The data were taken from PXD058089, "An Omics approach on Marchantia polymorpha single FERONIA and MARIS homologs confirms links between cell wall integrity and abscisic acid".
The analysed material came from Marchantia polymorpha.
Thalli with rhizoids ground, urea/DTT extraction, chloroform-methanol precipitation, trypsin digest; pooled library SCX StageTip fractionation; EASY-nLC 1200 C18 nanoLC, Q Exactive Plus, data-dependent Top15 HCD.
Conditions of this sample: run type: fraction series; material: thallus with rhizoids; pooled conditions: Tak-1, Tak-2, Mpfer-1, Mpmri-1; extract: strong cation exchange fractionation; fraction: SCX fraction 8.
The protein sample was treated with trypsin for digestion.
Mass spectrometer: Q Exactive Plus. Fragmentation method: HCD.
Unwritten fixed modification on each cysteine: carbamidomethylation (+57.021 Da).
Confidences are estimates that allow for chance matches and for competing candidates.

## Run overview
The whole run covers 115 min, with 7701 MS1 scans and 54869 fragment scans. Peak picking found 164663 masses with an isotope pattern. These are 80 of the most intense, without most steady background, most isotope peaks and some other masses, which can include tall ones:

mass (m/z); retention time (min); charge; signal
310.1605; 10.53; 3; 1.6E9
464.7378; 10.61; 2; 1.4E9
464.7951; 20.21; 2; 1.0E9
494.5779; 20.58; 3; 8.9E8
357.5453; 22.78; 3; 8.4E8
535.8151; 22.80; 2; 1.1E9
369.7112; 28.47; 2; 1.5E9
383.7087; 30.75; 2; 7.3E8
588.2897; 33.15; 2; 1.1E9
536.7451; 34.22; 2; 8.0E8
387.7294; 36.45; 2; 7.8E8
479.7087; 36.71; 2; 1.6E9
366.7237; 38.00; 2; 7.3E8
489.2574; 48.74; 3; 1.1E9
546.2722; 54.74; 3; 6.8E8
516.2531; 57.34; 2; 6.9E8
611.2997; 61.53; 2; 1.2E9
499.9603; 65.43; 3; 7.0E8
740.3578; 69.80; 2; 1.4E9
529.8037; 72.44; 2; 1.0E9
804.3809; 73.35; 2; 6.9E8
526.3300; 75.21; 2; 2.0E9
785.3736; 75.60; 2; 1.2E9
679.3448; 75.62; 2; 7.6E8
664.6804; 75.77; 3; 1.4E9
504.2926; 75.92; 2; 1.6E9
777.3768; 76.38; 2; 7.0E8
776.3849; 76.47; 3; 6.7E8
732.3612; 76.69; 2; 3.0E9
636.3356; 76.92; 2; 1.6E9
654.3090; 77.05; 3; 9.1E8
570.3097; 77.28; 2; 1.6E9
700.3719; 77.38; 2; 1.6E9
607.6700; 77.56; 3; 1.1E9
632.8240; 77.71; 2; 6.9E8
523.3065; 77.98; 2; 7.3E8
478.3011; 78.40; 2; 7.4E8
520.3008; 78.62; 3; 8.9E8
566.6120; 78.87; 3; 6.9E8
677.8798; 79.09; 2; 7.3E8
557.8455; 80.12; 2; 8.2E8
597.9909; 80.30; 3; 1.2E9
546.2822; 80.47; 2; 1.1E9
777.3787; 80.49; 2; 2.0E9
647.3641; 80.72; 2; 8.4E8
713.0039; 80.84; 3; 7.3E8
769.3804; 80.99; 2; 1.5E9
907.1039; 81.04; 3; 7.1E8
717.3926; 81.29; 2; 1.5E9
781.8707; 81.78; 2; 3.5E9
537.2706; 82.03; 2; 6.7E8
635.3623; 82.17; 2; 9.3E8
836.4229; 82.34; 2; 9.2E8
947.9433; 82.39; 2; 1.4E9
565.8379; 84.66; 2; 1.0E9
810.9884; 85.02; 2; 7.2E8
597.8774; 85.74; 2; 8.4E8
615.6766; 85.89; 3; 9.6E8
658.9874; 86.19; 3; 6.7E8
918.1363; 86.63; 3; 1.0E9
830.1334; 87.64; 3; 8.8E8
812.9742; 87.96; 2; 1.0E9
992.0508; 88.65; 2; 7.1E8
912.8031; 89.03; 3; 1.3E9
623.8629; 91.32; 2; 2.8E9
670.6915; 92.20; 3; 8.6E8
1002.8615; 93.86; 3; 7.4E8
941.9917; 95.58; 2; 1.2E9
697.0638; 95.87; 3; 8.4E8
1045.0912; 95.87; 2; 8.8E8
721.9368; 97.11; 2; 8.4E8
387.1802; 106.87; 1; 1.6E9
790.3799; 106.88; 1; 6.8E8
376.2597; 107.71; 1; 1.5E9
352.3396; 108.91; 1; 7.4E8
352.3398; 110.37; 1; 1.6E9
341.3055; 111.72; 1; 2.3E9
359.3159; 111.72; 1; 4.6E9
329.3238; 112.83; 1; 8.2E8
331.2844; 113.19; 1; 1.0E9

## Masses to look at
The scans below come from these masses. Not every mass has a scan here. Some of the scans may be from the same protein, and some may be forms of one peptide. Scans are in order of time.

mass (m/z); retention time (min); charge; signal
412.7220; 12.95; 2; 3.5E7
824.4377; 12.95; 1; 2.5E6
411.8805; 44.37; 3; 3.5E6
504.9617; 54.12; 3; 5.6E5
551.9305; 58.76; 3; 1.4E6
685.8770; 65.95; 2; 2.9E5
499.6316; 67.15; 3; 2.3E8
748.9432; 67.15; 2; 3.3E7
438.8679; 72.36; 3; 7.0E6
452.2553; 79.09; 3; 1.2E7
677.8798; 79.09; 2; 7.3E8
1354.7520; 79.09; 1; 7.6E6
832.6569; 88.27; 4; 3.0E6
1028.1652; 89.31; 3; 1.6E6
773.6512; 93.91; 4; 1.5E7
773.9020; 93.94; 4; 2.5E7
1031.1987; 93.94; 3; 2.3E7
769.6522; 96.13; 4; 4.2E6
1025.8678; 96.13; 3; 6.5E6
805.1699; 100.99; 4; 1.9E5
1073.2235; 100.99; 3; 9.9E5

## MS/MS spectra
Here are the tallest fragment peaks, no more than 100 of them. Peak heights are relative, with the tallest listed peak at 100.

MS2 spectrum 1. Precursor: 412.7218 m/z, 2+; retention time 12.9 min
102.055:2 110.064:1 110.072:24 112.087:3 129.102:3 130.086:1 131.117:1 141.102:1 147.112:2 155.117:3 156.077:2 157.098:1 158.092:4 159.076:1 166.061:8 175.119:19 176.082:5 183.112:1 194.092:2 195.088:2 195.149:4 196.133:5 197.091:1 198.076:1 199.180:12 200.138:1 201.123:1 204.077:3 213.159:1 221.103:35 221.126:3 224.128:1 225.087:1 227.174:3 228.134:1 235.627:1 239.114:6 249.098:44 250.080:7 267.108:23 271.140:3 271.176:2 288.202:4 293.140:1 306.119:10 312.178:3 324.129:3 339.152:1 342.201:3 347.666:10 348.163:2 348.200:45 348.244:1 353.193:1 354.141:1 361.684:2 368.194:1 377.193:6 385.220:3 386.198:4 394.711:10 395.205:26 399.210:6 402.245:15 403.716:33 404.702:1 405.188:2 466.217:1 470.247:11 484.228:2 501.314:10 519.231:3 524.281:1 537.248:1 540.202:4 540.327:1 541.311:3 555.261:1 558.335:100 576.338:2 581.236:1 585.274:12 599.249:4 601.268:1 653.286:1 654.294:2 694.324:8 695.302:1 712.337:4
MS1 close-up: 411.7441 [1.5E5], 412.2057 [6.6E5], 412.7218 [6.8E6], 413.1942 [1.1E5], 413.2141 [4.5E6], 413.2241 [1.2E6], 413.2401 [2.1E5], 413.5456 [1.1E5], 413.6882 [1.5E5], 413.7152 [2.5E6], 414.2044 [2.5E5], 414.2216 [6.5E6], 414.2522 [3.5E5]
Best match: EHGVNLR (99%)
Explained peaks: 102.055 is a1, 110.072 is imm(H), 112.087 is imm(R-NH3), 129.102 is GV-CO internal, 157.098 is GV internal, 158.092 is y1-NH3, 175.119 is y1, 195.088 is HG internal, 200.138 is NL-CO internal, 228.134 is NL internal, 239.114 is a2, 249.098 is b2-H2O, 267.108 is b2, 271.140 is GVN internal, 271.176 is y2-NH3, 288.202 is y2, 306.119 is b3-H2O, 324.129 is b3, 348.200 is y6++, 385.220 is y3-NH3, 402.245 is y3, 403.716 is prec-H2O++, 405.188 is b4-H2O, 501.314 is y4, 519.231 is b5-H2O, 541.311 is y5-NH3, 558.335 is y5

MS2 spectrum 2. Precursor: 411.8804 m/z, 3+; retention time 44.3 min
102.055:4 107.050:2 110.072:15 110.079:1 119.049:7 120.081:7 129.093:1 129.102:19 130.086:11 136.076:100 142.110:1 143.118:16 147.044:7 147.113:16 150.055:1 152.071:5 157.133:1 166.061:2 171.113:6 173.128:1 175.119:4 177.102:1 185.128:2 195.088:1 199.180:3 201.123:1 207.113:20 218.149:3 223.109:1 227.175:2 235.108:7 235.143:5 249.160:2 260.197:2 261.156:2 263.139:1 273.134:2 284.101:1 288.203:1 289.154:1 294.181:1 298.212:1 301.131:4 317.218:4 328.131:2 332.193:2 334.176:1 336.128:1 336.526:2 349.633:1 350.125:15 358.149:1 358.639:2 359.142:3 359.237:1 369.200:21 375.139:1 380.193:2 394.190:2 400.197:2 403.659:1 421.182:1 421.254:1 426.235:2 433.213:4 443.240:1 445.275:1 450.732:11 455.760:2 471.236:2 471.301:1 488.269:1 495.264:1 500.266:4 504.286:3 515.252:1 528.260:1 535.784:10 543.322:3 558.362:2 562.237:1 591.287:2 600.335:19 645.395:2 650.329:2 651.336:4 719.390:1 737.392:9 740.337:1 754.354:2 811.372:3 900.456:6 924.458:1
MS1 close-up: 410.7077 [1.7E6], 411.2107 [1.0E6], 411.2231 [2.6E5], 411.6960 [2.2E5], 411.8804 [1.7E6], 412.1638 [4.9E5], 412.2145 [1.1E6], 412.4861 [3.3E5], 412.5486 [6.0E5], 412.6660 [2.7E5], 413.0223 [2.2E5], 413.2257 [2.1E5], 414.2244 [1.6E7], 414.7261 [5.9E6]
Best match: YAVYHGPEGLK (99%)
Explained peaks: 102.055 is imm(E), 110.072 is imm(H), 129.102 is y1-H2O, 130.086 is y1-NH3, 136.076 is imm(Y), 143.118 is AV-CO internal, 147.113 is y1, 171.113 is AV internal, 195.088 is HG internal, 207.113 is a2, 235.108 is b2, 235.143 is VY-CO internal, 260.197 is y2, 263.139 is VY internal, 273.134 is YH-CO internal, 301.131 is YH internal, 317.218 is y3, 334.176 is b3, 358.149 is YHG internal, 369.200 is y7++, 400.197 is VYH internal, 421.182 is HGPE internal, 450.732 is y8++, 471.236 is AVYH internal, 500.266 is y9++, 535.784 is y10++, 600.335 is y6, 719.390 is y7-H2O, 737.392 is y7, 900.456 is y8

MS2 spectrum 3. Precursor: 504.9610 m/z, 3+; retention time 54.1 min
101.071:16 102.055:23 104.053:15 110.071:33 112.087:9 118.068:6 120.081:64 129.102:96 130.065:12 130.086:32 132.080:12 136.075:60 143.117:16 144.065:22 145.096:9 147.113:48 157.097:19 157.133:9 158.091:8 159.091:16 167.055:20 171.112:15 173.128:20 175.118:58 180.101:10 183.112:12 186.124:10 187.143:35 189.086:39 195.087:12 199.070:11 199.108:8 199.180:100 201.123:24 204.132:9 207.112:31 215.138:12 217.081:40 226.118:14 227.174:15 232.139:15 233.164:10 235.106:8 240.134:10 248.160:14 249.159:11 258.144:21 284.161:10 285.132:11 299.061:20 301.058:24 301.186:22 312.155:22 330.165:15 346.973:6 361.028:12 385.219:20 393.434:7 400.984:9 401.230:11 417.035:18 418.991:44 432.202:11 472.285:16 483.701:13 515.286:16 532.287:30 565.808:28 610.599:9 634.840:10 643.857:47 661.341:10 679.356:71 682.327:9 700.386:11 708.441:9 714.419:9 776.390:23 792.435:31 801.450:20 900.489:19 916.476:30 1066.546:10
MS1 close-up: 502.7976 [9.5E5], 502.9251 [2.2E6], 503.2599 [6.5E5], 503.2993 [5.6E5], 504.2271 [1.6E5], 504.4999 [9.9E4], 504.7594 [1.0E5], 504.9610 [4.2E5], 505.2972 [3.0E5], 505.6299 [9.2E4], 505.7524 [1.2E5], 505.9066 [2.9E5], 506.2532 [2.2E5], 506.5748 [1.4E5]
Best match: IIGVTIDSGGKP(+15.99)ALR (70%)
Explained peaks: 112.087 is imm(R-NH3), 158.091 is y1-NH3, 175.118 is y1, 199.180 is a2, 227.174 is b2, 240.134 is GVT-H2O internal, 258.144 is GVT internal, 312.155 is TID-H2O internal, 330.165 is TID internal, 401.230 is y8++, 472.285 is y4, 515.286 is y10++, 565.808 is y11++, 634.840 is y13-H2O++, 643.857 is y13++, 700.386 is y14++, 714.419 is y7, 801.450 is y8, 916.476 is y9

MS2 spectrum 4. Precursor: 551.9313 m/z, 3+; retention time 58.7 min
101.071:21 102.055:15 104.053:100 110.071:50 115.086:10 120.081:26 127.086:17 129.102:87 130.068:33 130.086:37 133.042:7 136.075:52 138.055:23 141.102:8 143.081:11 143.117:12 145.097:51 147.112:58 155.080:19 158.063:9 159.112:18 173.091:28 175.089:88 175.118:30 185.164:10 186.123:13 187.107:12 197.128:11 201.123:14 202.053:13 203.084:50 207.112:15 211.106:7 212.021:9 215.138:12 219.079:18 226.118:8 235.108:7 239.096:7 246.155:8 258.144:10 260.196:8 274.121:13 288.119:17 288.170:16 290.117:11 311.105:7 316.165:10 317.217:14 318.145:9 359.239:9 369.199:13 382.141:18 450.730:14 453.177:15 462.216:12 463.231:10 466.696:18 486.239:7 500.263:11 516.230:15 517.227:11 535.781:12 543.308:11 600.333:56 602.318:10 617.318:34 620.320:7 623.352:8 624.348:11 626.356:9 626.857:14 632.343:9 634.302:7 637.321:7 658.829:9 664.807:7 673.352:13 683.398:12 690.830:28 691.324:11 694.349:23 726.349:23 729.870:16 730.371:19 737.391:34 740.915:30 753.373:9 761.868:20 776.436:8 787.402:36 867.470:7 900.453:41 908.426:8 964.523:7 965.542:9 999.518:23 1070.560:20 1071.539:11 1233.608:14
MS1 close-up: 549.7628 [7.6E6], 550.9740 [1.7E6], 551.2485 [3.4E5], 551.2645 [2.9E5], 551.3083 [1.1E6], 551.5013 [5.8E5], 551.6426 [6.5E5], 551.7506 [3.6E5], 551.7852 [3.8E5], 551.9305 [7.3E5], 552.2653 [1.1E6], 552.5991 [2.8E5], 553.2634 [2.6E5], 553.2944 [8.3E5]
Compared with scan 2, the neutral mass is about 420.15 Da heavier. Recurring here: that scan's y3, y6, y7, y7++, y8, y8++, y9++ and y10++.
Best match: MAAM(+15.99)YAVYHGPEGLK (99%)
Explained peaks: 102.055 is imm(E), 104.053 is imm(M), 110.071 is imm(H), 115.086 is AA-CO internal, 127.086 is GP-CO internal, 129.102 is y1-H2O, 130.086 is y1-NH3, 136.075 is imm(Y), 143.081 is AA internal, 147.112 is y1, 155.080 is GP internal, 159.112 is y3++, 175.089 is a2, 203.084 is b2, 207.112 is YA-CO internal, 219.079 is AM(+15.99) internal, 235.108 is YA internal, 260.196 is y2, 274.121 is b3, 290.117 is AAM(+15.99) internal, 311.105 is M(+15.99)Y internal, 317.217 is y3, 369.199 is y7++, 382.141 is AM(+15.99)Y internal, 450.730 is y8++, 453.177 is AAM(+15.99)Y internal, 500.263 is y9++, 535.781 is y10++, 543.308 is y5, 600.333 is y6, 617.318 is y11++, 658.829 is y12-CH4SO++, 690.830 is y12++, 694.349 is y13-CH4SO++, 726.349 is y13++, 729.870 is y14-CH4SO++, 730.371 is y14-CH4SO++ isotope, 737.391 is y7, 761.868 is y14++, 900.453 is y8, 999.518 is y9, 1070.560 is y10

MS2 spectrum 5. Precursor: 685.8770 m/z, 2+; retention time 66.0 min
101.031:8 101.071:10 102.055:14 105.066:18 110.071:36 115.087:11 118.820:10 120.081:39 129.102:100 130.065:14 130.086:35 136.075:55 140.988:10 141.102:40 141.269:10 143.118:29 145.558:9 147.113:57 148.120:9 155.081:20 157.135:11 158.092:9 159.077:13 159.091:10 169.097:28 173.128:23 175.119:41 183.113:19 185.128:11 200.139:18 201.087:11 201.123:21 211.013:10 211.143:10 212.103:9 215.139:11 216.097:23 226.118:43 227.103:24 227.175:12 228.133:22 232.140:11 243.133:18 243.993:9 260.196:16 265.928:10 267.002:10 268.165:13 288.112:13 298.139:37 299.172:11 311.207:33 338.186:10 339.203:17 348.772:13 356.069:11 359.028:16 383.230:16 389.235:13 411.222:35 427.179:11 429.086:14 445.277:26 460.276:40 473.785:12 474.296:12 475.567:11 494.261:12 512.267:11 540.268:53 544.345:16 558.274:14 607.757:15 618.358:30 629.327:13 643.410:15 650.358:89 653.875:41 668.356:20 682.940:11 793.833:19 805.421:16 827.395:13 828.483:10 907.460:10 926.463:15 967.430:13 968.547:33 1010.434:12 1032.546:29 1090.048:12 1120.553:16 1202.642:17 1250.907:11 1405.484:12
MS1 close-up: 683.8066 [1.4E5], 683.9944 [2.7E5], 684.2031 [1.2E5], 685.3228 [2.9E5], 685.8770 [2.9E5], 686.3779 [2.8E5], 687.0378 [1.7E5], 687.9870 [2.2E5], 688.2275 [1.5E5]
Best match: APGLGM(+15.99)NAVVANLK (99%)
Explained peaks: 129.102 is y1-H2O, 130.086 is y1-NH3, 141.102 is a2, 147.113 is y1, 169.097 is b2, 226.118 is b3, 228.133 is GLG internal, 260.196 is y2, 268.165 is PGL internal, 299.172 is ANL internal, 311.207 is a4, 339.203 is b4, 445.277 is y4, 544.345 is y5, 618.358 is y13-CH4SO++, 643.410 is y6, 650.358 is y13++, 653.875 is prec-CH4SO++, 827.395 is b9, 828.483 is y8, 926.463 is b10, 968.547 is y10-CH4SO, 1032.546 is y10, 1202.642 is y12

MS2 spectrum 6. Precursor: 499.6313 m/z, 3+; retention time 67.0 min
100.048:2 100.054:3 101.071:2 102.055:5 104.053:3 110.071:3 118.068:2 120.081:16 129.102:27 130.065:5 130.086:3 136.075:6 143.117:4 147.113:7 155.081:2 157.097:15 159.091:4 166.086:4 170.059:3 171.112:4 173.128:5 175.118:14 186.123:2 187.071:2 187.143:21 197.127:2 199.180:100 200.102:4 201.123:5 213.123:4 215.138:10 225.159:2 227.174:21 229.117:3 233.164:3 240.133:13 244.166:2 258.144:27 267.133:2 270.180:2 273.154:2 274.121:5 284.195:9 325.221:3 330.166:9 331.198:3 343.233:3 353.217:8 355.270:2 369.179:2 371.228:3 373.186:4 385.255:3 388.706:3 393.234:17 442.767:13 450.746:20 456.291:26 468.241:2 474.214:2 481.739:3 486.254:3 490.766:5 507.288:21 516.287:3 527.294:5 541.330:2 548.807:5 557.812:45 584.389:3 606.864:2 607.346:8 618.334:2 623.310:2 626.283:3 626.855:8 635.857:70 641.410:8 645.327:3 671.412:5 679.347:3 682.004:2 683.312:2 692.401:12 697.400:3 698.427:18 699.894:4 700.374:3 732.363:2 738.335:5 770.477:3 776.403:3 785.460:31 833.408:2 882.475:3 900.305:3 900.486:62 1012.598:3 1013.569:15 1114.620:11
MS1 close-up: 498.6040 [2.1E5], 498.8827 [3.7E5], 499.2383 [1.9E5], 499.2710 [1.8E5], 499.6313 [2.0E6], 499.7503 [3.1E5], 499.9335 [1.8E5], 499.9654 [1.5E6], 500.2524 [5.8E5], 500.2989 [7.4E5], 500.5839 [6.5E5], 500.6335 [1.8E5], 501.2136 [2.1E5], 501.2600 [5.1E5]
Best match: IIGVTIDSGGKPALR (99%)
Explained peaks: 129.102 is GV-CO internal, 143.117 is IG-CO internal, 157.097 is GV internal, 171.112 is IG internal, 173.128 is VT-CO internal, 175.118 is y1, 186.123 is GK internal, 187.143 is TI-CO internal, 197.127 is TI-H2O internal, 199.180 is a2, 201.123 is VT internal, 215.138 is TI internal, 227.174 is b2, 229.117 is ID internal, 240.133 is GVT-H2O internal, 258.144 is GVT internal, 270.180 is IGV internal, 284.195 is b3, 330.166 is TID internal, 371.228 is IGVT internal, 393.234 is y8++, 450.746 is y9++, 456.291 is y4, 507.288 is y10++, 548.807 is y11-H2O++, 557.812 is y11++, 584.389 is y5, 607.346 is y12++, 626.855 is y13-H2O++, 635.857 is y13++, 641.410 is y6, 692.401 is y14++, 698.427 is y7, 785.460 is y8, 882.475 is y9-H2O, 900.486 is y9, 1013.569 is y10, 1114.620 is y11

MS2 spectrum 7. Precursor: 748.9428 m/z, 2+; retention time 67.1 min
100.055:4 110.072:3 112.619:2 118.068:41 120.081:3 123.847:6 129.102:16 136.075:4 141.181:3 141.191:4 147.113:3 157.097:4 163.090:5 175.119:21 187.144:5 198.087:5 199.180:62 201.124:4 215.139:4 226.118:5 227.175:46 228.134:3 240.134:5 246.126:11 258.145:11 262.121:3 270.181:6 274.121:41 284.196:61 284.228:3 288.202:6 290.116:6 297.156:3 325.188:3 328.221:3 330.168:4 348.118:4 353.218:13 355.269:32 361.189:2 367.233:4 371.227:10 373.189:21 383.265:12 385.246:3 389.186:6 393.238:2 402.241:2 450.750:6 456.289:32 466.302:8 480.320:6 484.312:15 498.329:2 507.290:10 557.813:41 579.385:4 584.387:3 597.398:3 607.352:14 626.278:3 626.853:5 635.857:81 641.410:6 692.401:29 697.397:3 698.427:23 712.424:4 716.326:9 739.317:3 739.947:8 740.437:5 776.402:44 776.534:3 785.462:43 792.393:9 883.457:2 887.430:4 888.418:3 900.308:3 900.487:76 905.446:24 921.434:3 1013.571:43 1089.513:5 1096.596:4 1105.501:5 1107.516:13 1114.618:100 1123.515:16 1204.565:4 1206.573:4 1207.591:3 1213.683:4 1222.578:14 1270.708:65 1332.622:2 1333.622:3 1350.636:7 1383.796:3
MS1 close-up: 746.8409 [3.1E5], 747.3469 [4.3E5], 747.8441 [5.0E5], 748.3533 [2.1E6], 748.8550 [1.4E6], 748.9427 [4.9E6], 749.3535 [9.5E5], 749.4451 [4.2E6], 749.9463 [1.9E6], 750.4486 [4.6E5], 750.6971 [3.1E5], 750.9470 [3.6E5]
Same neutral mass as scan 6, in a different charge state and at about the same time. The peaks in common include scan 6's y9++, y10, y10++, y11, y11++, y12++, y13++ and y14++.
Best match: IIGVTIDSGGKPALR (99%)
Explained peaks: 129.102 is GV-CO internal, 157.097 is GV internal, 175.119 is y1, 187.144 is TI-CO internal, 199.180 is a2, 201.124 is VT internal, 215.139 is TI internal, 227.175 is b2, 240.134 is GVT-H2O internal, 258.145 is GVT internal, 270.181 is IGV internal, 284.196 is b3, 288.202 is y2, 330.168 is TID internal, 355.269 is a4, 371.227 is IGVT internal, 383.265 is b4, 393.238 is y8++, 450.750 is y9++, 456.289 is y4, 466.302 is b5-H2O, 484.312 is b5, 507.290 is y10++, 557.813 is y11++, 579.385 is b6-H2O, 584.387 is y5, 597.398 is b6, 607.352 is y12++, 626.853 is y13-H2O++, 635.857 is y13++, 641.410 is y6, 692.401 is y14++, 698.427 is y7, 712.424 is b7, 740.437 is prec-NH3++, 785.462 is y8, 883.457 is y9-NH3, 900.487 is y9, 1013.571 is y10, 1114.618 is y11, 1213.683 is y12, 1270.708 is y13, 1383.796 is y14

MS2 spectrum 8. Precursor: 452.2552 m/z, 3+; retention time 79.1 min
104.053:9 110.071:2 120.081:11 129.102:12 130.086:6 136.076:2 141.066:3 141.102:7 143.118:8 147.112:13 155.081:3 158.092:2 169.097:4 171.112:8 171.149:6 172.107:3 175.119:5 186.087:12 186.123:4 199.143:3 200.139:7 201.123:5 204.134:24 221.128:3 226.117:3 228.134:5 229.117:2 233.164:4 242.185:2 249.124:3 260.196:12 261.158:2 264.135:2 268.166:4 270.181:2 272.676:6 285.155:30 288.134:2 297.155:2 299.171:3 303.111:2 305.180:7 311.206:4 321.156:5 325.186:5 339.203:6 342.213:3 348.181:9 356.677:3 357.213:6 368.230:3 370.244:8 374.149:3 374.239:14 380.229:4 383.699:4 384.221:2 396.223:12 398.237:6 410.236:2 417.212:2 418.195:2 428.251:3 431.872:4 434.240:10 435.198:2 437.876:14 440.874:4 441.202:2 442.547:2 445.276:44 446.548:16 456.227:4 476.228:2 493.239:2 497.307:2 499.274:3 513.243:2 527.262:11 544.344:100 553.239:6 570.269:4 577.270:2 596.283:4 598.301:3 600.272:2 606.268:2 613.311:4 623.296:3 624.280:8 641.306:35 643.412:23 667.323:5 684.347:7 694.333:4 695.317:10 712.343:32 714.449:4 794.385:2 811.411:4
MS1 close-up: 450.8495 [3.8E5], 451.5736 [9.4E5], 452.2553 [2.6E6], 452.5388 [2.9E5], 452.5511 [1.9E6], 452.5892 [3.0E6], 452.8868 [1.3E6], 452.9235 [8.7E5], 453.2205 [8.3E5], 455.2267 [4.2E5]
Relative to scan 5, this peptide measures about 16.00 Da lighter. Shared peaks include that scan's b2, b3, b4, y1, y2, y4, y5 and y6. Shifted by that mass: scan 5's b9 to 811.411.
Best match: APGLGMNAVVANLK (98%)
Explained peaks: 104.053 is imm(M), 129.102 is y1-H2O, 130.086 is y1-NH3, 141.102 is a2, 143.118 is GL-CO internal, 147.112 is y1, 155.081 is PG internal, 158.092 is NA-CO internal, 169.097 is b2, 171.112 is GL internal, 171.149 is VV-CO internal, 186.087 is NA internal, 199.143 is VV internal, 200.139 is NL-CO internal, 226.117 is b3, 228.134 is NL internal, 242.185 is y2-H2O, 260.196 is y2, 268.166 is PGL internal, 270.181 is AVV internal, 272.676 is y5++, 285.155 is NAV internal, 299.171 is ANL internal, 303.111 is GMN internal, 311.206 is a4, 325.186 is PGLG internal, 339.203 is b4, 357.213 is y3-NH3, 368.230 is a5, 374.149 is GMNA internal, 374.239 is y3, 384.221 is NAVV internal, 396.223 is b5, 398.237 is VANL internal, 428.251 is y4-NH3, 445.276 is y4, 456.227 is PGLGM internal, 527.262 is b6, 544.344 is y5, 570.269 is PGLGMN internal, 613.311 is a7, 623.296 is b7-H2O, 624.280 is b7-NH3, 641.306 is b7, 643.412 is y6, 684.347 is a8, 694.333 is b8-H2O, 695.317 is b8-NH3, 712.343 is b8, 714.449 is y7, 794.385 is b9-NH3, 811.411 is b9

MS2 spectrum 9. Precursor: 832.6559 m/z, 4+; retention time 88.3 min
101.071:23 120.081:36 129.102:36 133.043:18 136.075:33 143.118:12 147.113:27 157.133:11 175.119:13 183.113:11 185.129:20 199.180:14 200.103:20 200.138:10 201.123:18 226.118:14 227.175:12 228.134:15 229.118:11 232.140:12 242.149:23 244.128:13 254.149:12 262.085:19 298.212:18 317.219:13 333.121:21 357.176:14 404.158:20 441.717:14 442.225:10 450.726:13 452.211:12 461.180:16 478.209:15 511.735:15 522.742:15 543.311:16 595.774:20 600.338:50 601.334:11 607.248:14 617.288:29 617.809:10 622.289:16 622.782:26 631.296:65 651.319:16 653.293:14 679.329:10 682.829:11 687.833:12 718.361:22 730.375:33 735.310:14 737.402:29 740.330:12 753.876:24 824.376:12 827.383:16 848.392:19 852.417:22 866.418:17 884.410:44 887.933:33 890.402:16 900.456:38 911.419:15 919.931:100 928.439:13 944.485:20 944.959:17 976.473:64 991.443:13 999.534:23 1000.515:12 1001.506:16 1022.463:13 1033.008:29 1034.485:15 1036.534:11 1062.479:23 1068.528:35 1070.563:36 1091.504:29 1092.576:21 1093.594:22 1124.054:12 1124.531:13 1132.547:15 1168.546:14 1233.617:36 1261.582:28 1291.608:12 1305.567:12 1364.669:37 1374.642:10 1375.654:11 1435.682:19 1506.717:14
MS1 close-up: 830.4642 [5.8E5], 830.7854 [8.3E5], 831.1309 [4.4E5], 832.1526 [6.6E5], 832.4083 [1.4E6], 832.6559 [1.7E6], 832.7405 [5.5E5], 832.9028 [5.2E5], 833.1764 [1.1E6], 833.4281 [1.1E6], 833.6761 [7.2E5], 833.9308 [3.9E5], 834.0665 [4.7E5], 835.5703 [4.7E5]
Best match: DKATSNICTAQALLANM(+15.99)AAMYAVYHGPEGLK via the M+2 peak (99%)
Explained peaks: 101.071 is imm(Q), 129.102 is y1-H2O, 133.043 is imm(C(cam)), 136.075 is imm(Y), 147.113 is y1, 157.133 is AL-CO internal, 185.129 is AL internal, 199.180 is LL-CO internal, 200.103 is AQ internal, 200.138 is KA internal, 226.118 is b2-H2O, 227.175 is LL internal, 228.134 is NI internal, 244.128 is b2, 262.085 is CT internal, 298.212 is ALL internal, 317.219 is y3, 333.121 is CTA internal, 357.176 is b7-NH3++, 404.158 is ANM(+15.99)A internal, 442.225 is y8-NH3++, 450.726 is y8++, 461.180 is CTAQ internal, 522.742 is b10-H2O++, 543.311 is y5, 595.774 is b11++, 600.338 is y6, 617.288 is b6, 622.289 is b12-H2O++, 622.782 is b12-NH3++, 631.296 is b12++, 651.319 is y18+++, 679.329 is b13-NH3++, 682.829 is y12++, 687.833 is b13++, 718.361 is y13++, 730.375 is b7, 737.402 is y7, 753.876 is y14++, 827.383 is y15++, 852.417 is y16-CH4SO++, 884.410 is y16++, 887.933 is y17-CH4SO++, 890.402 is b8, 900.456 is y8, 911.419 is y17-NH3++, 919.931 is y17++, 928.439 is b26+++, 976.473 is y18++, 991.443 is b9, 999.534 is y9, 1033.008 is y19++, 1034.485 is a10, 1036.534 is y20-CH4SO++, 1062.479 is b10, 1068.528 is y20++, 1070.563 is y10, 1124.054 is y21-NH3++, 1132.547 is y21++, 1233.617 is y11, 1261.582 is b12, 1364.669 is y12, 1374.642 is b13, 1375.654 is b13 isotope, 1435.682 is y13, 1506.717 is y14

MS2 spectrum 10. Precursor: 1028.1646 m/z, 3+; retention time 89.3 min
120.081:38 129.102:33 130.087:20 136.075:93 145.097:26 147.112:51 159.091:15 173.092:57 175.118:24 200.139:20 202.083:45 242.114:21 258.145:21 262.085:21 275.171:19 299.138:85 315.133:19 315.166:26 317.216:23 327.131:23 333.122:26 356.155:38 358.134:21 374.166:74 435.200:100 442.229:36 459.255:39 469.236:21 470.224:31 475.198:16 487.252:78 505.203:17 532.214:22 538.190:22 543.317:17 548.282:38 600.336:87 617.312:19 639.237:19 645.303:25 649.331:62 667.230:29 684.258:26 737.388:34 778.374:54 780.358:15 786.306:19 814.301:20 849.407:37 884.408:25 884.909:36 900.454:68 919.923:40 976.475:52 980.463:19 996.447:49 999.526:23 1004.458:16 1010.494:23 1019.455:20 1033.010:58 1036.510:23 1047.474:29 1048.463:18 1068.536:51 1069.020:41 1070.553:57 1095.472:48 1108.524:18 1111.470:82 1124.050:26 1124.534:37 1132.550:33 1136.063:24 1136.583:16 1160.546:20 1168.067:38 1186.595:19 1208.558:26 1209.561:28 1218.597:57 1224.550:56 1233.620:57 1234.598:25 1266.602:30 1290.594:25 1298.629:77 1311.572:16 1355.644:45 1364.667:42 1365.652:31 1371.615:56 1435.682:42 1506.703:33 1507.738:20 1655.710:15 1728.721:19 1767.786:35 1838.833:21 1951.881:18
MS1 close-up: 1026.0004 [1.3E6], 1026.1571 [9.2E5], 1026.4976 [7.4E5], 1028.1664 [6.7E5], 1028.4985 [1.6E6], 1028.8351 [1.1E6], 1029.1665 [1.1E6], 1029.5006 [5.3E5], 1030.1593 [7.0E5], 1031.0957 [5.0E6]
Against scan 4, the neutral mass is about 1428.70 Da heavier. The peaks in common include that scan's y3, y5, y6, y7, y8, y9, y10 and y11++.
Best match: ATSNICTAQALLANM(+15.99)AAMYAVYHGPEGLK (98%)
Explained peaks: 129.102 is y1-H2O, 130.087 is y1-NH3, 136.075 is imm(Y), 145.097 is a2, 147.112 is y1, 173.092 is b2, 202.083 is SN internal, 242.114 is b3-H2O, 262.085 is CT internal, 315.166 is SNI internal, 317.216 is y3, 333.122 is CTA internal, 356.155 is b4-H2O, 374.166 is b4, 459.255 is a5, 469.236 is b5-H2O, 470.224 is b5-NH3, 475.198 is SNIC internal, 487.252 is b5, 543.317 is y5, 600.336 is y6, 617.312 is y11++, 737.388 is y7, 884.408 is y16++, 884.909 is y16++ isotope, 900.454 is y8, 919.923 is y17++, 976.475 is y18++, 999.526 is y9, 1033.010 is y19++, 1068.536 is y20++, 1070.553 is y10, 1124.050 is y21-NH3++, 1132.550 is y21++, 1168.067 is y22++, 1186.595 is y23-CH4SO++, 1218.597 is y23++, 1233.620 is y11, 1298.629 is y24++, 1364.667 is y12, 1435.682 is y13, 1767.786 is y16, 1838.833 is y17

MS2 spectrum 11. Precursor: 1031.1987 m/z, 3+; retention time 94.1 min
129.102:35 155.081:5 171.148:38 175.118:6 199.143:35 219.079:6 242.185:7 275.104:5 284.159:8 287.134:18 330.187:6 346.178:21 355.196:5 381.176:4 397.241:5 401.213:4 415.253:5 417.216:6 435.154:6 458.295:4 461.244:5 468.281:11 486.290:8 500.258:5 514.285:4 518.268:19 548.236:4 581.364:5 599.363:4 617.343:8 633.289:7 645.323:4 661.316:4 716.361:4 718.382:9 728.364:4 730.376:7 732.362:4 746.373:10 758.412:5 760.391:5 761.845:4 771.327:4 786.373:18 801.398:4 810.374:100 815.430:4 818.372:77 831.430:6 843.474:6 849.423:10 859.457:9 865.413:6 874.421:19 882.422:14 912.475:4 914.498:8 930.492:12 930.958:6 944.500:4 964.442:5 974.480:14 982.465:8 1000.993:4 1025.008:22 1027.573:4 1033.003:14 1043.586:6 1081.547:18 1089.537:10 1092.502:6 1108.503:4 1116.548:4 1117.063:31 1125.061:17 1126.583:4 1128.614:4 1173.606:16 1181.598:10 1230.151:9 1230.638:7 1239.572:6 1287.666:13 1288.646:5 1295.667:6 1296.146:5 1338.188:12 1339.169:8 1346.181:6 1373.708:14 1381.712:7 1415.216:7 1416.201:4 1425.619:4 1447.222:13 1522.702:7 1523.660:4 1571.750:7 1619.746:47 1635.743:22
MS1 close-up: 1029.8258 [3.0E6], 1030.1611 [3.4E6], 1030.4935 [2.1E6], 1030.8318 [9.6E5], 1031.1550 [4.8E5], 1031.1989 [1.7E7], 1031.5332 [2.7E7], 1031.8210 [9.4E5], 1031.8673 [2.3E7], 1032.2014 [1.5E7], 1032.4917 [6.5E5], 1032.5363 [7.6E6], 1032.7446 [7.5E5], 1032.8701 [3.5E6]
Best match: VVM(+15.99)ATDLLALTSLKPPGEFGADMTVGSAQR (99%)
Explained peaks: 155.081 is PG internal, 171.148 is a2, 175.118 is y1, 199.143 is b2, 219.079 is M(+15.99)A internal, 242.185 is LK internal, 287.134 is SAQ internal, 346.178 is b3, 381.176 is PPGE internal, 415.253 is LTSL internal, 417.216 is b4, 435.154 is M(+15.99)ATD internal, 461.244 is y4, 500.258 is b5-H2O, 518.268 is b5, 633.289 is b6, 718.382 is y7, 728.364 is b7-H2O, 746.373 is b7, 761.845 is y15++, 810.374 is y16++, 849.423 is y8, 859.457 is b8, 865.413 is y17-H2O++, 874.421 is y17++, 912.475 is b9-H2O, 930.492 is b9, 930.958 is y18++, 964.442 is y9, 974.480 is y19++, 1025.008 is y20++, 1043.586 is b10, 1081.547 is y21++, 1092.502 is y11, 1117.063 is y22++, 1173.606 is y23++, 1230.151 is y24++, 1239.572 is y12, 1287.666 is b25++, 1338.188 is y26++, 1373.708 is y27++, 1415.216 is y28-CH4SO++, 1447.222 is y28++, 1522.702 is y15, 1619.746 is y16

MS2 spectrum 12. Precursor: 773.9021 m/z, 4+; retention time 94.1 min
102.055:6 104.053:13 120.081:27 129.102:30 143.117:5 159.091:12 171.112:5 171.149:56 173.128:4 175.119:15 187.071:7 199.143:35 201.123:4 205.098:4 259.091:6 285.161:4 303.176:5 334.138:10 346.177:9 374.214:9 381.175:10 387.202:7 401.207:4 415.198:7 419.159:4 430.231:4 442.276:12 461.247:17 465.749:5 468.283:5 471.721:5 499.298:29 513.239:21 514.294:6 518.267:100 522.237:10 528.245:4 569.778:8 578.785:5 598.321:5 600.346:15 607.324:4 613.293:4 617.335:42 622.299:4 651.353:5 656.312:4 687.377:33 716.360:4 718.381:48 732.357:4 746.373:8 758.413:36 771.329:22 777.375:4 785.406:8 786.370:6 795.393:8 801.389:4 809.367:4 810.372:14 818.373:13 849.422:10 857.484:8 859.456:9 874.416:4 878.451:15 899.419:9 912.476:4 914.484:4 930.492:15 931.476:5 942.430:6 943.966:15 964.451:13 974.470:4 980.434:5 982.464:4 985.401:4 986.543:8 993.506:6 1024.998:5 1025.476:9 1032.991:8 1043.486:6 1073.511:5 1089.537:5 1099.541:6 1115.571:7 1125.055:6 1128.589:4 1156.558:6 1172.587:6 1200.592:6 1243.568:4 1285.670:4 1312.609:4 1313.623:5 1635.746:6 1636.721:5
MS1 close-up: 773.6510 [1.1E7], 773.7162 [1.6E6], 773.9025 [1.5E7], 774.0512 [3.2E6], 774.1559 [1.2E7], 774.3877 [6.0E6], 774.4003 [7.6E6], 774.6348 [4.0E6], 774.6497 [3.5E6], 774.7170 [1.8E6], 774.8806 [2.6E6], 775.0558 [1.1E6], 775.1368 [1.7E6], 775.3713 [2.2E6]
Best match: VVM(+15.99)ATDLLALTSLKPPGEFGADMTVGSAQR via the M+1 peak (99%)
Explained peaks: 102.055 is imm(E), 104.053 is imm(M), 120.081 is imm(F), 171.149 is a2, 173.128 is SL-CO internal, 175.119 is y1, 187.071 is GE internal, 199.143 is b2, 201.123 is SL internal, 205.098 is FG internal, 303.176 is y2, 334.138 is GEF internal, 346.177 is b3, 374.214 is y3, 381.175 is PPGE internal, 419.159 is ADMT internal, 461.247 is y4, 518.267 is b5, 528.245 is PPGEF internal, 617.335 is y6, 718.381 is y7, 746.373 is b7, 810.372 is y16++, 849.422 is y8, 859.456 is b8, 874.416 is y17++, 912.476 is b9-H2O, 930.492 is b9, 964.451 is y9, 974.470 is y19++, 1024.998 is y20++

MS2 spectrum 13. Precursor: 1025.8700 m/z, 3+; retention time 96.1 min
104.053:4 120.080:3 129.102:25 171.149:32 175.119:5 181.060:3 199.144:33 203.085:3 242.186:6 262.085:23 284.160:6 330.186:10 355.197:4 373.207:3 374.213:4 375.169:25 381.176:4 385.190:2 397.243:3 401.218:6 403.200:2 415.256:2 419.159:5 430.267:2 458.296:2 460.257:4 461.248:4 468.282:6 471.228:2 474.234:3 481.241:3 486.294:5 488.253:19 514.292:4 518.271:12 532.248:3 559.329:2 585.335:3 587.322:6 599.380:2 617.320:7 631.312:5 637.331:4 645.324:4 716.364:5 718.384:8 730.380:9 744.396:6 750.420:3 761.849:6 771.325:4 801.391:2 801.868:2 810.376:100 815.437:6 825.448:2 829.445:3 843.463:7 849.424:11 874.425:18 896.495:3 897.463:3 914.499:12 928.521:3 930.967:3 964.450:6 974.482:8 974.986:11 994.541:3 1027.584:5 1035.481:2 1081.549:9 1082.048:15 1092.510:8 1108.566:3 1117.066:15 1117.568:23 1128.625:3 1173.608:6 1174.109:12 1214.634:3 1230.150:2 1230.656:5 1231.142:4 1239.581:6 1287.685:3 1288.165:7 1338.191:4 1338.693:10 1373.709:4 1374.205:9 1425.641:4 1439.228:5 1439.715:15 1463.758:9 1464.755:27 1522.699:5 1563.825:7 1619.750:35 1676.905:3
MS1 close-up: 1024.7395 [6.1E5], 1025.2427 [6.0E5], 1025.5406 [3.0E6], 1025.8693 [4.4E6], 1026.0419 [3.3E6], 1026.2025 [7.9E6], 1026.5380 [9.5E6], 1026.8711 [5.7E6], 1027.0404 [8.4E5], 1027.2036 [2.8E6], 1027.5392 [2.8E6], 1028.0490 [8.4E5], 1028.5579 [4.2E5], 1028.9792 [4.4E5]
Relative to scan 11, the neutral mass is about 15.99 Da lighter. Recurring here: scan 11's y17++, y18++, y19++, y21++, y22++, y23++, y26++ and y27++. Moved by the same mass: scan 11's b3 to 330.186, b7 to 730.380, b8 to 843.463, b9 to 914.499, b10 to 1027.584.
Best match: VVMATDLLALTSLKPPGEFGADMTVGSAQR (99%)
Explained peaks: 104.053 is imm(M), 120.080 is imm(F), 171.149 is a2, 175.119 is y1, 199.144 is b2, 203.085 is MA internal, 242.186 is LK internal, 330.186 is b3, 373.207 is ALTS internal, 374.213 is y3, 381.176 is PPGE internal, 401.218 is b4, 403.200 is VMAT internal, 415.256 is LTSL internal, 419.159 is MATD internal, 430.267 is TSLK internal, 461.248 is y4, 518.271 is y5, 718.384 is y7, 730.380 is b7, 761.849 is y15++, 801.868 is y16-NH3++, 810.376 is y16++, 825.448 is b8-H2O, 843.463 is b8, 849.424 is y8, 874.425 is y17++, 896.495 is b9-H2O, 914.499 is b9, 930.967 is y18++, 964.450 is y9, 974.482 is y19++, 974.986 is y19++ isotope, 1027.584 is b10, 1035.481 is y10, 1081.549 is y21++, 1082.048 is y21++ isotope, 1092.510 is y11, 1117.066 is y22++, 1117.568 is y22++ isotope, 1128.625 is b11, 1173.608 is y23++, 1174.109 is y23++ isotope, 1239.581 is y12, 1338.191 is y26++, 1338.693 is y26++ isotope, 1373.709 is y27++, 1374.205 is y27++ isotope, 1425.641 is y14, 1439.228 is y28++, 1522.699 is y15, 1619.750 is y16

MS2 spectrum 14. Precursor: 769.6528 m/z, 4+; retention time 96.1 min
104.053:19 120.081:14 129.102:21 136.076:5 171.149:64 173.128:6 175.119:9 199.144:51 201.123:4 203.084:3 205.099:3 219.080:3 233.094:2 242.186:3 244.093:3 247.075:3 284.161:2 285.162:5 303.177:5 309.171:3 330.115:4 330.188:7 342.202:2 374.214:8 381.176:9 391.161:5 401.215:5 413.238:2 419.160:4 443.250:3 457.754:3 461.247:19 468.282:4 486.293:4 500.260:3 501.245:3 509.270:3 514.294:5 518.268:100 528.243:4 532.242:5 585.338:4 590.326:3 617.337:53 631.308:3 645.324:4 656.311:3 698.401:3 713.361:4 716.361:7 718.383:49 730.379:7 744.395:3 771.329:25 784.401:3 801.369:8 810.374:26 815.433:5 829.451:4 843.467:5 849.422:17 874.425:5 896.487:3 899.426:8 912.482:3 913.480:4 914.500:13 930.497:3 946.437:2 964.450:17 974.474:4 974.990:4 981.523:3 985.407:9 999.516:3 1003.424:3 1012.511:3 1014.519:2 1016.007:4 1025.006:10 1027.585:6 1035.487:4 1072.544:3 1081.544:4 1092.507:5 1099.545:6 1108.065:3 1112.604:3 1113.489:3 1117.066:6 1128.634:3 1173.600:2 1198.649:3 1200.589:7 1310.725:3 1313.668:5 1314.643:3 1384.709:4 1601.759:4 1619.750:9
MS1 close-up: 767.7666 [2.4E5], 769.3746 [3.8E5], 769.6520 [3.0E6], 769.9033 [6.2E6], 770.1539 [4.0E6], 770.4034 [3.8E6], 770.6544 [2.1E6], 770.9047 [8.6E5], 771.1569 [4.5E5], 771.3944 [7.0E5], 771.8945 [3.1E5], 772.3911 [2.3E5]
The same neutral mass as scan 13, in a different charge state and at about the same time. Recurring here: scan 13's y11, y16, y16++, y17++, y19++, y21++, y22++ and y23++.
Best match: VVMATDLLALTSLKPPGEFGADMTVGSAQR (99%)
Explained peaks: 104.053 is imm(M), 120.081 is imm(F), 171.149 is a2, 173.128 is SL-CO internal, 175.119 is y1, 199.144 is b2, 201.123 is SL internal, 203.084 is MA internal, 205.099 is FG internal, 219.080 is DM-CO internal, 233.094 is MT internal, 242.186 is LK internal, 244.093 is GAD internal, 247.075 is DM internal, 303.177 is y2, 309.171 is y6++, 330.188 is b3, 342.202 is DLL internal, 374.214 is y3, 381.176 is PPGE internal, 391.161 is GEFG internal, 413.238 is DLLA internal, 419.160 is MATD internal, 443.250 is TDLL internal, 461.247 is y4, 500.260 is y5-H2O, 501.245 is y5-NH3, 518.268 is y5, 528.243 is PPGEF internal, 617.337 is y6, 718.383 is y7, 730.379 is b7, 801.369 is y16-H2O++, 810.374 is y16++, 843.467 is b8, 849.422 is y8, 874.425 is y17++, 896.487 is b9-H2O, 914.500 is b9, 946.437 is y9-H2O, 964.450 is y9, 974.474 is y19++, 1016.007 is y20-H2O++, 1025.006 is y20++, 1027.585 is b10, 1035.487 is y10, 1072.544 is y21-H2O++, 1081.544 is y21++, 1092.507 is y11, 1108.065 is y22-H2O++, 1117.066 is y22++, 1128.634 is b11, 1173.600 is y23++, 1310.725 is b13-H2O, 1619.750 is y16

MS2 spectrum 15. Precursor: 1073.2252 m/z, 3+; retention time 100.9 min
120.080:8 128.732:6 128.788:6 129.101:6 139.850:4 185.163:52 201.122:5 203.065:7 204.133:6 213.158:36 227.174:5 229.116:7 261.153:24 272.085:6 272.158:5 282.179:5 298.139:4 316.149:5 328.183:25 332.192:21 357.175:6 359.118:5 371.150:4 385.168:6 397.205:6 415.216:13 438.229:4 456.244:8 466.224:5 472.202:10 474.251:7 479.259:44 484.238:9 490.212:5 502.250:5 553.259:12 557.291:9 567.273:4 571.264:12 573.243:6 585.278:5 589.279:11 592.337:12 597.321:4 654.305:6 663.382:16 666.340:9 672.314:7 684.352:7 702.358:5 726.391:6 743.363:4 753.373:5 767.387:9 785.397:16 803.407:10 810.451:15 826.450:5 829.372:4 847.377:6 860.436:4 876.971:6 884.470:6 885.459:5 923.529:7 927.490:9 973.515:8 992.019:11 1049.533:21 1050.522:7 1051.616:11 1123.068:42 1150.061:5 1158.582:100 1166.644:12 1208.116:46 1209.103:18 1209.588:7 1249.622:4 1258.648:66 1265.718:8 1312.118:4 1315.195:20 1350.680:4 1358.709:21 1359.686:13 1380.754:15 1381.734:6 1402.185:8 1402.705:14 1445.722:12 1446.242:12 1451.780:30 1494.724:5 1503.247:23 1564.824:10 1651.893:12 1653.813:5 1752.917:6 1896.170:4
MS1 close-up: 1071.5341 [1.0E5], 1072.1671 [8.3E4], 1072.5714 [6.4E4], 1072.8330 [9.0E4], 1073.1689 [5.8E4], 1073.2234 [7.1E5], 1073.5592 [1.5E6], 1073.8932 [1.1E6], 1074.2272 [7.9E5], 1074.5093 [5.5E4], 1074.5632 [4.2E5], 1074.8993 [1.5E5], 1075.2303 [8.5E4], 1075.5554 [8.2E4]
Best match: VLDSSSLTVAFDETTSIADVDKLFAIFAGGK (99%)
Explained peaks: 120.080 is imm(F), 129.101 is y1-H2O, 185.163 is a2, 201.122 is SL internal, 203.065 is DS internal, 204.133 is y2, 213.158 is b2, 229.116 is LD internal, 261.153 is y3, 272.158 is TVA internal, 298.139 is LDS-H2O internal, 316.149 is LDS internal, 328.183 is b3, 332.192 is y4, 397.205 is b4-H2O, 415.216 is b4, 474.251 is a5, 479.259 is y5, 484.238 is b5-H2O, 502.250 is b5, 571.264 is b6-H2O, 589.279 is b6, 592.337 is y6, 663.382 is y7, 684.352 is b7-H2O, 702.358 is b7, 726.391 is y14++, 785.397 is b8-H2O, 803.407 is b8, 810.451 is y8, 826.450 is y16++, 876.971 is y17++, 884.470 is b9-H2O, 923.529 is y9, 927.490 is y18++, 973.515 is b10, 992.019 is y19++, 1049.533 is y20++, 1051.616 is y10, 1123.068 is y21++, 1150.061 is y22-NH3++, 1158.582 is y22++, 1166.644 is y11, 1208.116 is y23++, 1249.622 is y24-H2O++, 1258.648 is y24++, 1265.718 is y12, 1315.195 is y25++, 1358.709 is y26++, 1380.754 is y13, 1445.722 is y28++, 1451.780 is y14, 1494.724 is y29-NH3++, 1503.247 is y29++, 1651.893 is y16, 1752.917 is y17

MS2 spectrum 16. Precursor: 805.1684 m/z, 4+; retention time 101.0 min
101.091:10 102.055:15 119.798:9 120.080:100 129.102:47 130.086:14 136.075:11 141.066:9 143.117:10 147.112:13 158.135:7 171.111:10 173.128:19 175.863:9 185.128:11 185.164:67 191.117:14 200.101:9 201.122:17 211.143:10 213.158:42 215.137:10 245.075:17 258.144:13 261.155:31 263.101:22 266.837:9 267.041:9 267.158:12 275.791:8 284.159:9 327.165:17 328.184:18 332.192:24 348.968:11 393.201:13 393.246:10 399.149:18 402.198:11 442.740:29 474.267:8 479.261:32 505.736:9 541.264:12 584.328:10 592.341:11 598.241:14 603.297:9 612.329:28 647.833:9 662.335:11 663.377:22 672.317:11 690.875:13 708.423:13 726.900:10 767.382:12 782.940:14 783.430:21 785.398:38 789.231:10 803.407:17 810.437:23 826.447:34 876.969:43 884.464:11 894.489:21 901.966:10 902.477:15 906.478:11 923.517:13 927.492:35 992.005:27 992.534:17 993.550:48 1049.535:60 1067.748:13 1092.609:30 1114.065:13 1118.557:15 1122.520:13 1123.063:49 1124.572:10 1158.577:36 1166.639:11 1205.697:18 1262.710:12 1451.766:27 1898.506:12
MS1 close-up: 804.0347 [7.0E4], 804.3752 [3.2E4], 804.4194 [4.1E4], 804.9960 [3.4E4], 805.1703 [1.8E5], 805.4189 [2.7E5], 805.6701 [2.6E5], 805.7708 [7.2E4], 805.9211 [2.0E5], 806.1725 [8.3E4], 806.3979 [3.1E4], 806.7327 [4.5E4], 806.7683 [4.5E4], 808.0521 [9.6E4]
The same neutral mass as scan 15, in a different charge state and at about the same time. Recurring here: scan 15's y14, y16++, y17++, y18++, y19++, y20++, y21++ and y22++.
Best match: VLDSSSLTVAFDETTSIADVDKLFAIFAGGK (99%)
Explained peaks: 102.055 is imm(E), 120.080 is imm(F), 129.102 is y1-H2O, 130.086 is y1-NH3, 143.117 is VA-CO internal, 147.112 is y1, 171.111 is VA internal, 173.128 is SL-CO internal, 185.128 is IA internal, 185.164 is a2, 201.122 is SL internal, 213.158 is b2, 215.137 is LT internal, 245.075 is DE internal, 261.155 is y3, 263.101 is FD internal, 328.184 is b3, 332.192 is y4, 479.261 is y5, 592.341 is y6, 663.377 is y7, 690.875 is y13++, 782.940 is y15++, 785.398 is b8-H2O, 803.407 is b8, 810.437 is y8, 826.447 is y16++, 876.969 is y17++, 884.464 is b9-H2O, 902.477 is b9, 923.517 is y9, 927.492 is y18++, 992.005 is y19++, 1049.535 is y20++, 1114.065 is y21-H2O++, 1123.063 is y21++, 1158.577 is y22++, 1166.639 is y11, 1451.766 is y14

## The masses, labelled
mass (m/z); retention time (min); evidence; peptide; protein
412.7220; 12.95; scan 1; EHGVNLR; Glycine cleavage system P protein (A0A176W5Y8)
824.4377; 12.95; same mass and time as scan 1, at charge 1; EHGVNLR; Glycine cleavage system P protein (A0A176W5Y8)
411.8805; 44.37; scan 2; YAVYHGPEGLK; Glycine cleavage system P protein (A0A176W5Y8)
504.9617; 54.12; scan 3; IIGVTIDSGGKP(+15.99)ALR (uncertain); Glycine cleavage system P protein (A0A176W5Y8), if the peptide is right
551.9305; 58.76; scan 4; MAAM(+15.99)YAVYHGPEGLK; Glycine cleavage system P protein (A0A176W5Y8)
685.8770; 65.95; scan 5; APGLGM(+15.99)NAVVANLK; Glycine cleavage system P protein (A0A176W5Y8)
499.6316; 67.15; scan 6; IIGVTIDSGGKPALR; Glycine cleavage system P protein (A0A176W5Y8)
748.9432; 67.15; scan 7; IIGVTIDSGGKPALR; Glycine cleavage system P protein (A0A176W5Y8)
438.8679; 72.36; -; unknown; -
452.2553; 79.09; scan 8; APGLGMNAVVANLK; Glycine cleavage system P protein (A0A176W5Y8)
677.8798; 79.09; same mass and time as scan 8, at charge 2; APGLGMNAVVANLK; Glycine cleavage system P protein (A0A176W5Y8)
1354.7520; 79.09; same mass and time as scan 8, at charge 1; APGLGMNAVVANLK; Glycine cleavage system P protein (A0A176W5Y8)
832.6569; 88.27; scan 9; DKATSNICTAQALLANM(+15.99)AAMYAVYHGPEGLK via the M+2 peak; Glycine cleavage system P protein (A0A176W5Y8)
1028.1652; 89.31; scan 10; ATSNICTAQALLANM(+15.99)AAMYAVYHGPEGLK; Glycine cleavage system P protein (A0A176W5Y8)
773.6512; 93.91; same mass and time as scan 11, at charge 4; VVM(+15.99)ATDLLALTSLKPPGEFGADMTVGSAQR; Glycine cleavage system P protein (A0A176W5Y8)
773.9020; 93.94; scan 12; VVM(+15.99)ATDLLALTSLKPPGEFGADMTVGSAQR via the M+1 peak; Glycine cleavage system P protein (A0A176W5Y8)
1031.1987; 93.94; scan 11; VVM(+15.99)ATDLLALTSLKPPGEFGADMTVGSAQR; Glycine cleavage system P protein (A0A176W5Y8)
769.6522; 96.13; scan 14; VVMATDLLALTSLKPPGEFGADMTVGSAQR; Glycine cleavage system P protein (A0A176W5Y8)
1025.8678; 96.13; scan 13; VVMATDLLALTSLKPPGEFGADMTVGSAQR; Glycine cleavage system P protein (A0A176W5Y8)
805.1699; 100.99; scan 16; VLDSSSLTVAFDETTSIADVDKLFAIFAGGK; Glycine cleavage system P protein (A0A176W5Y8)
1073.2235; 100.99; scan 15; VLDSSSLTVAFDETTSIADVDKLFAIFAGGK; Glycine cleavage system P protein (A0A176W5Y8)

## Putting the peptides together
- Scans 1, 2, 4, 5, 6, 7, 8, 9, 10, 11, 12, 13, 14, 15 and 16: 9 peptides of Glycine cleavage system P protein (AXG93_1062s1130, A0A176W5Y8). These scans cover residues 261-274, 314-343, 372-386, 399-429 and 481-518 of its 1043 residues. Scan 3 may belong here too.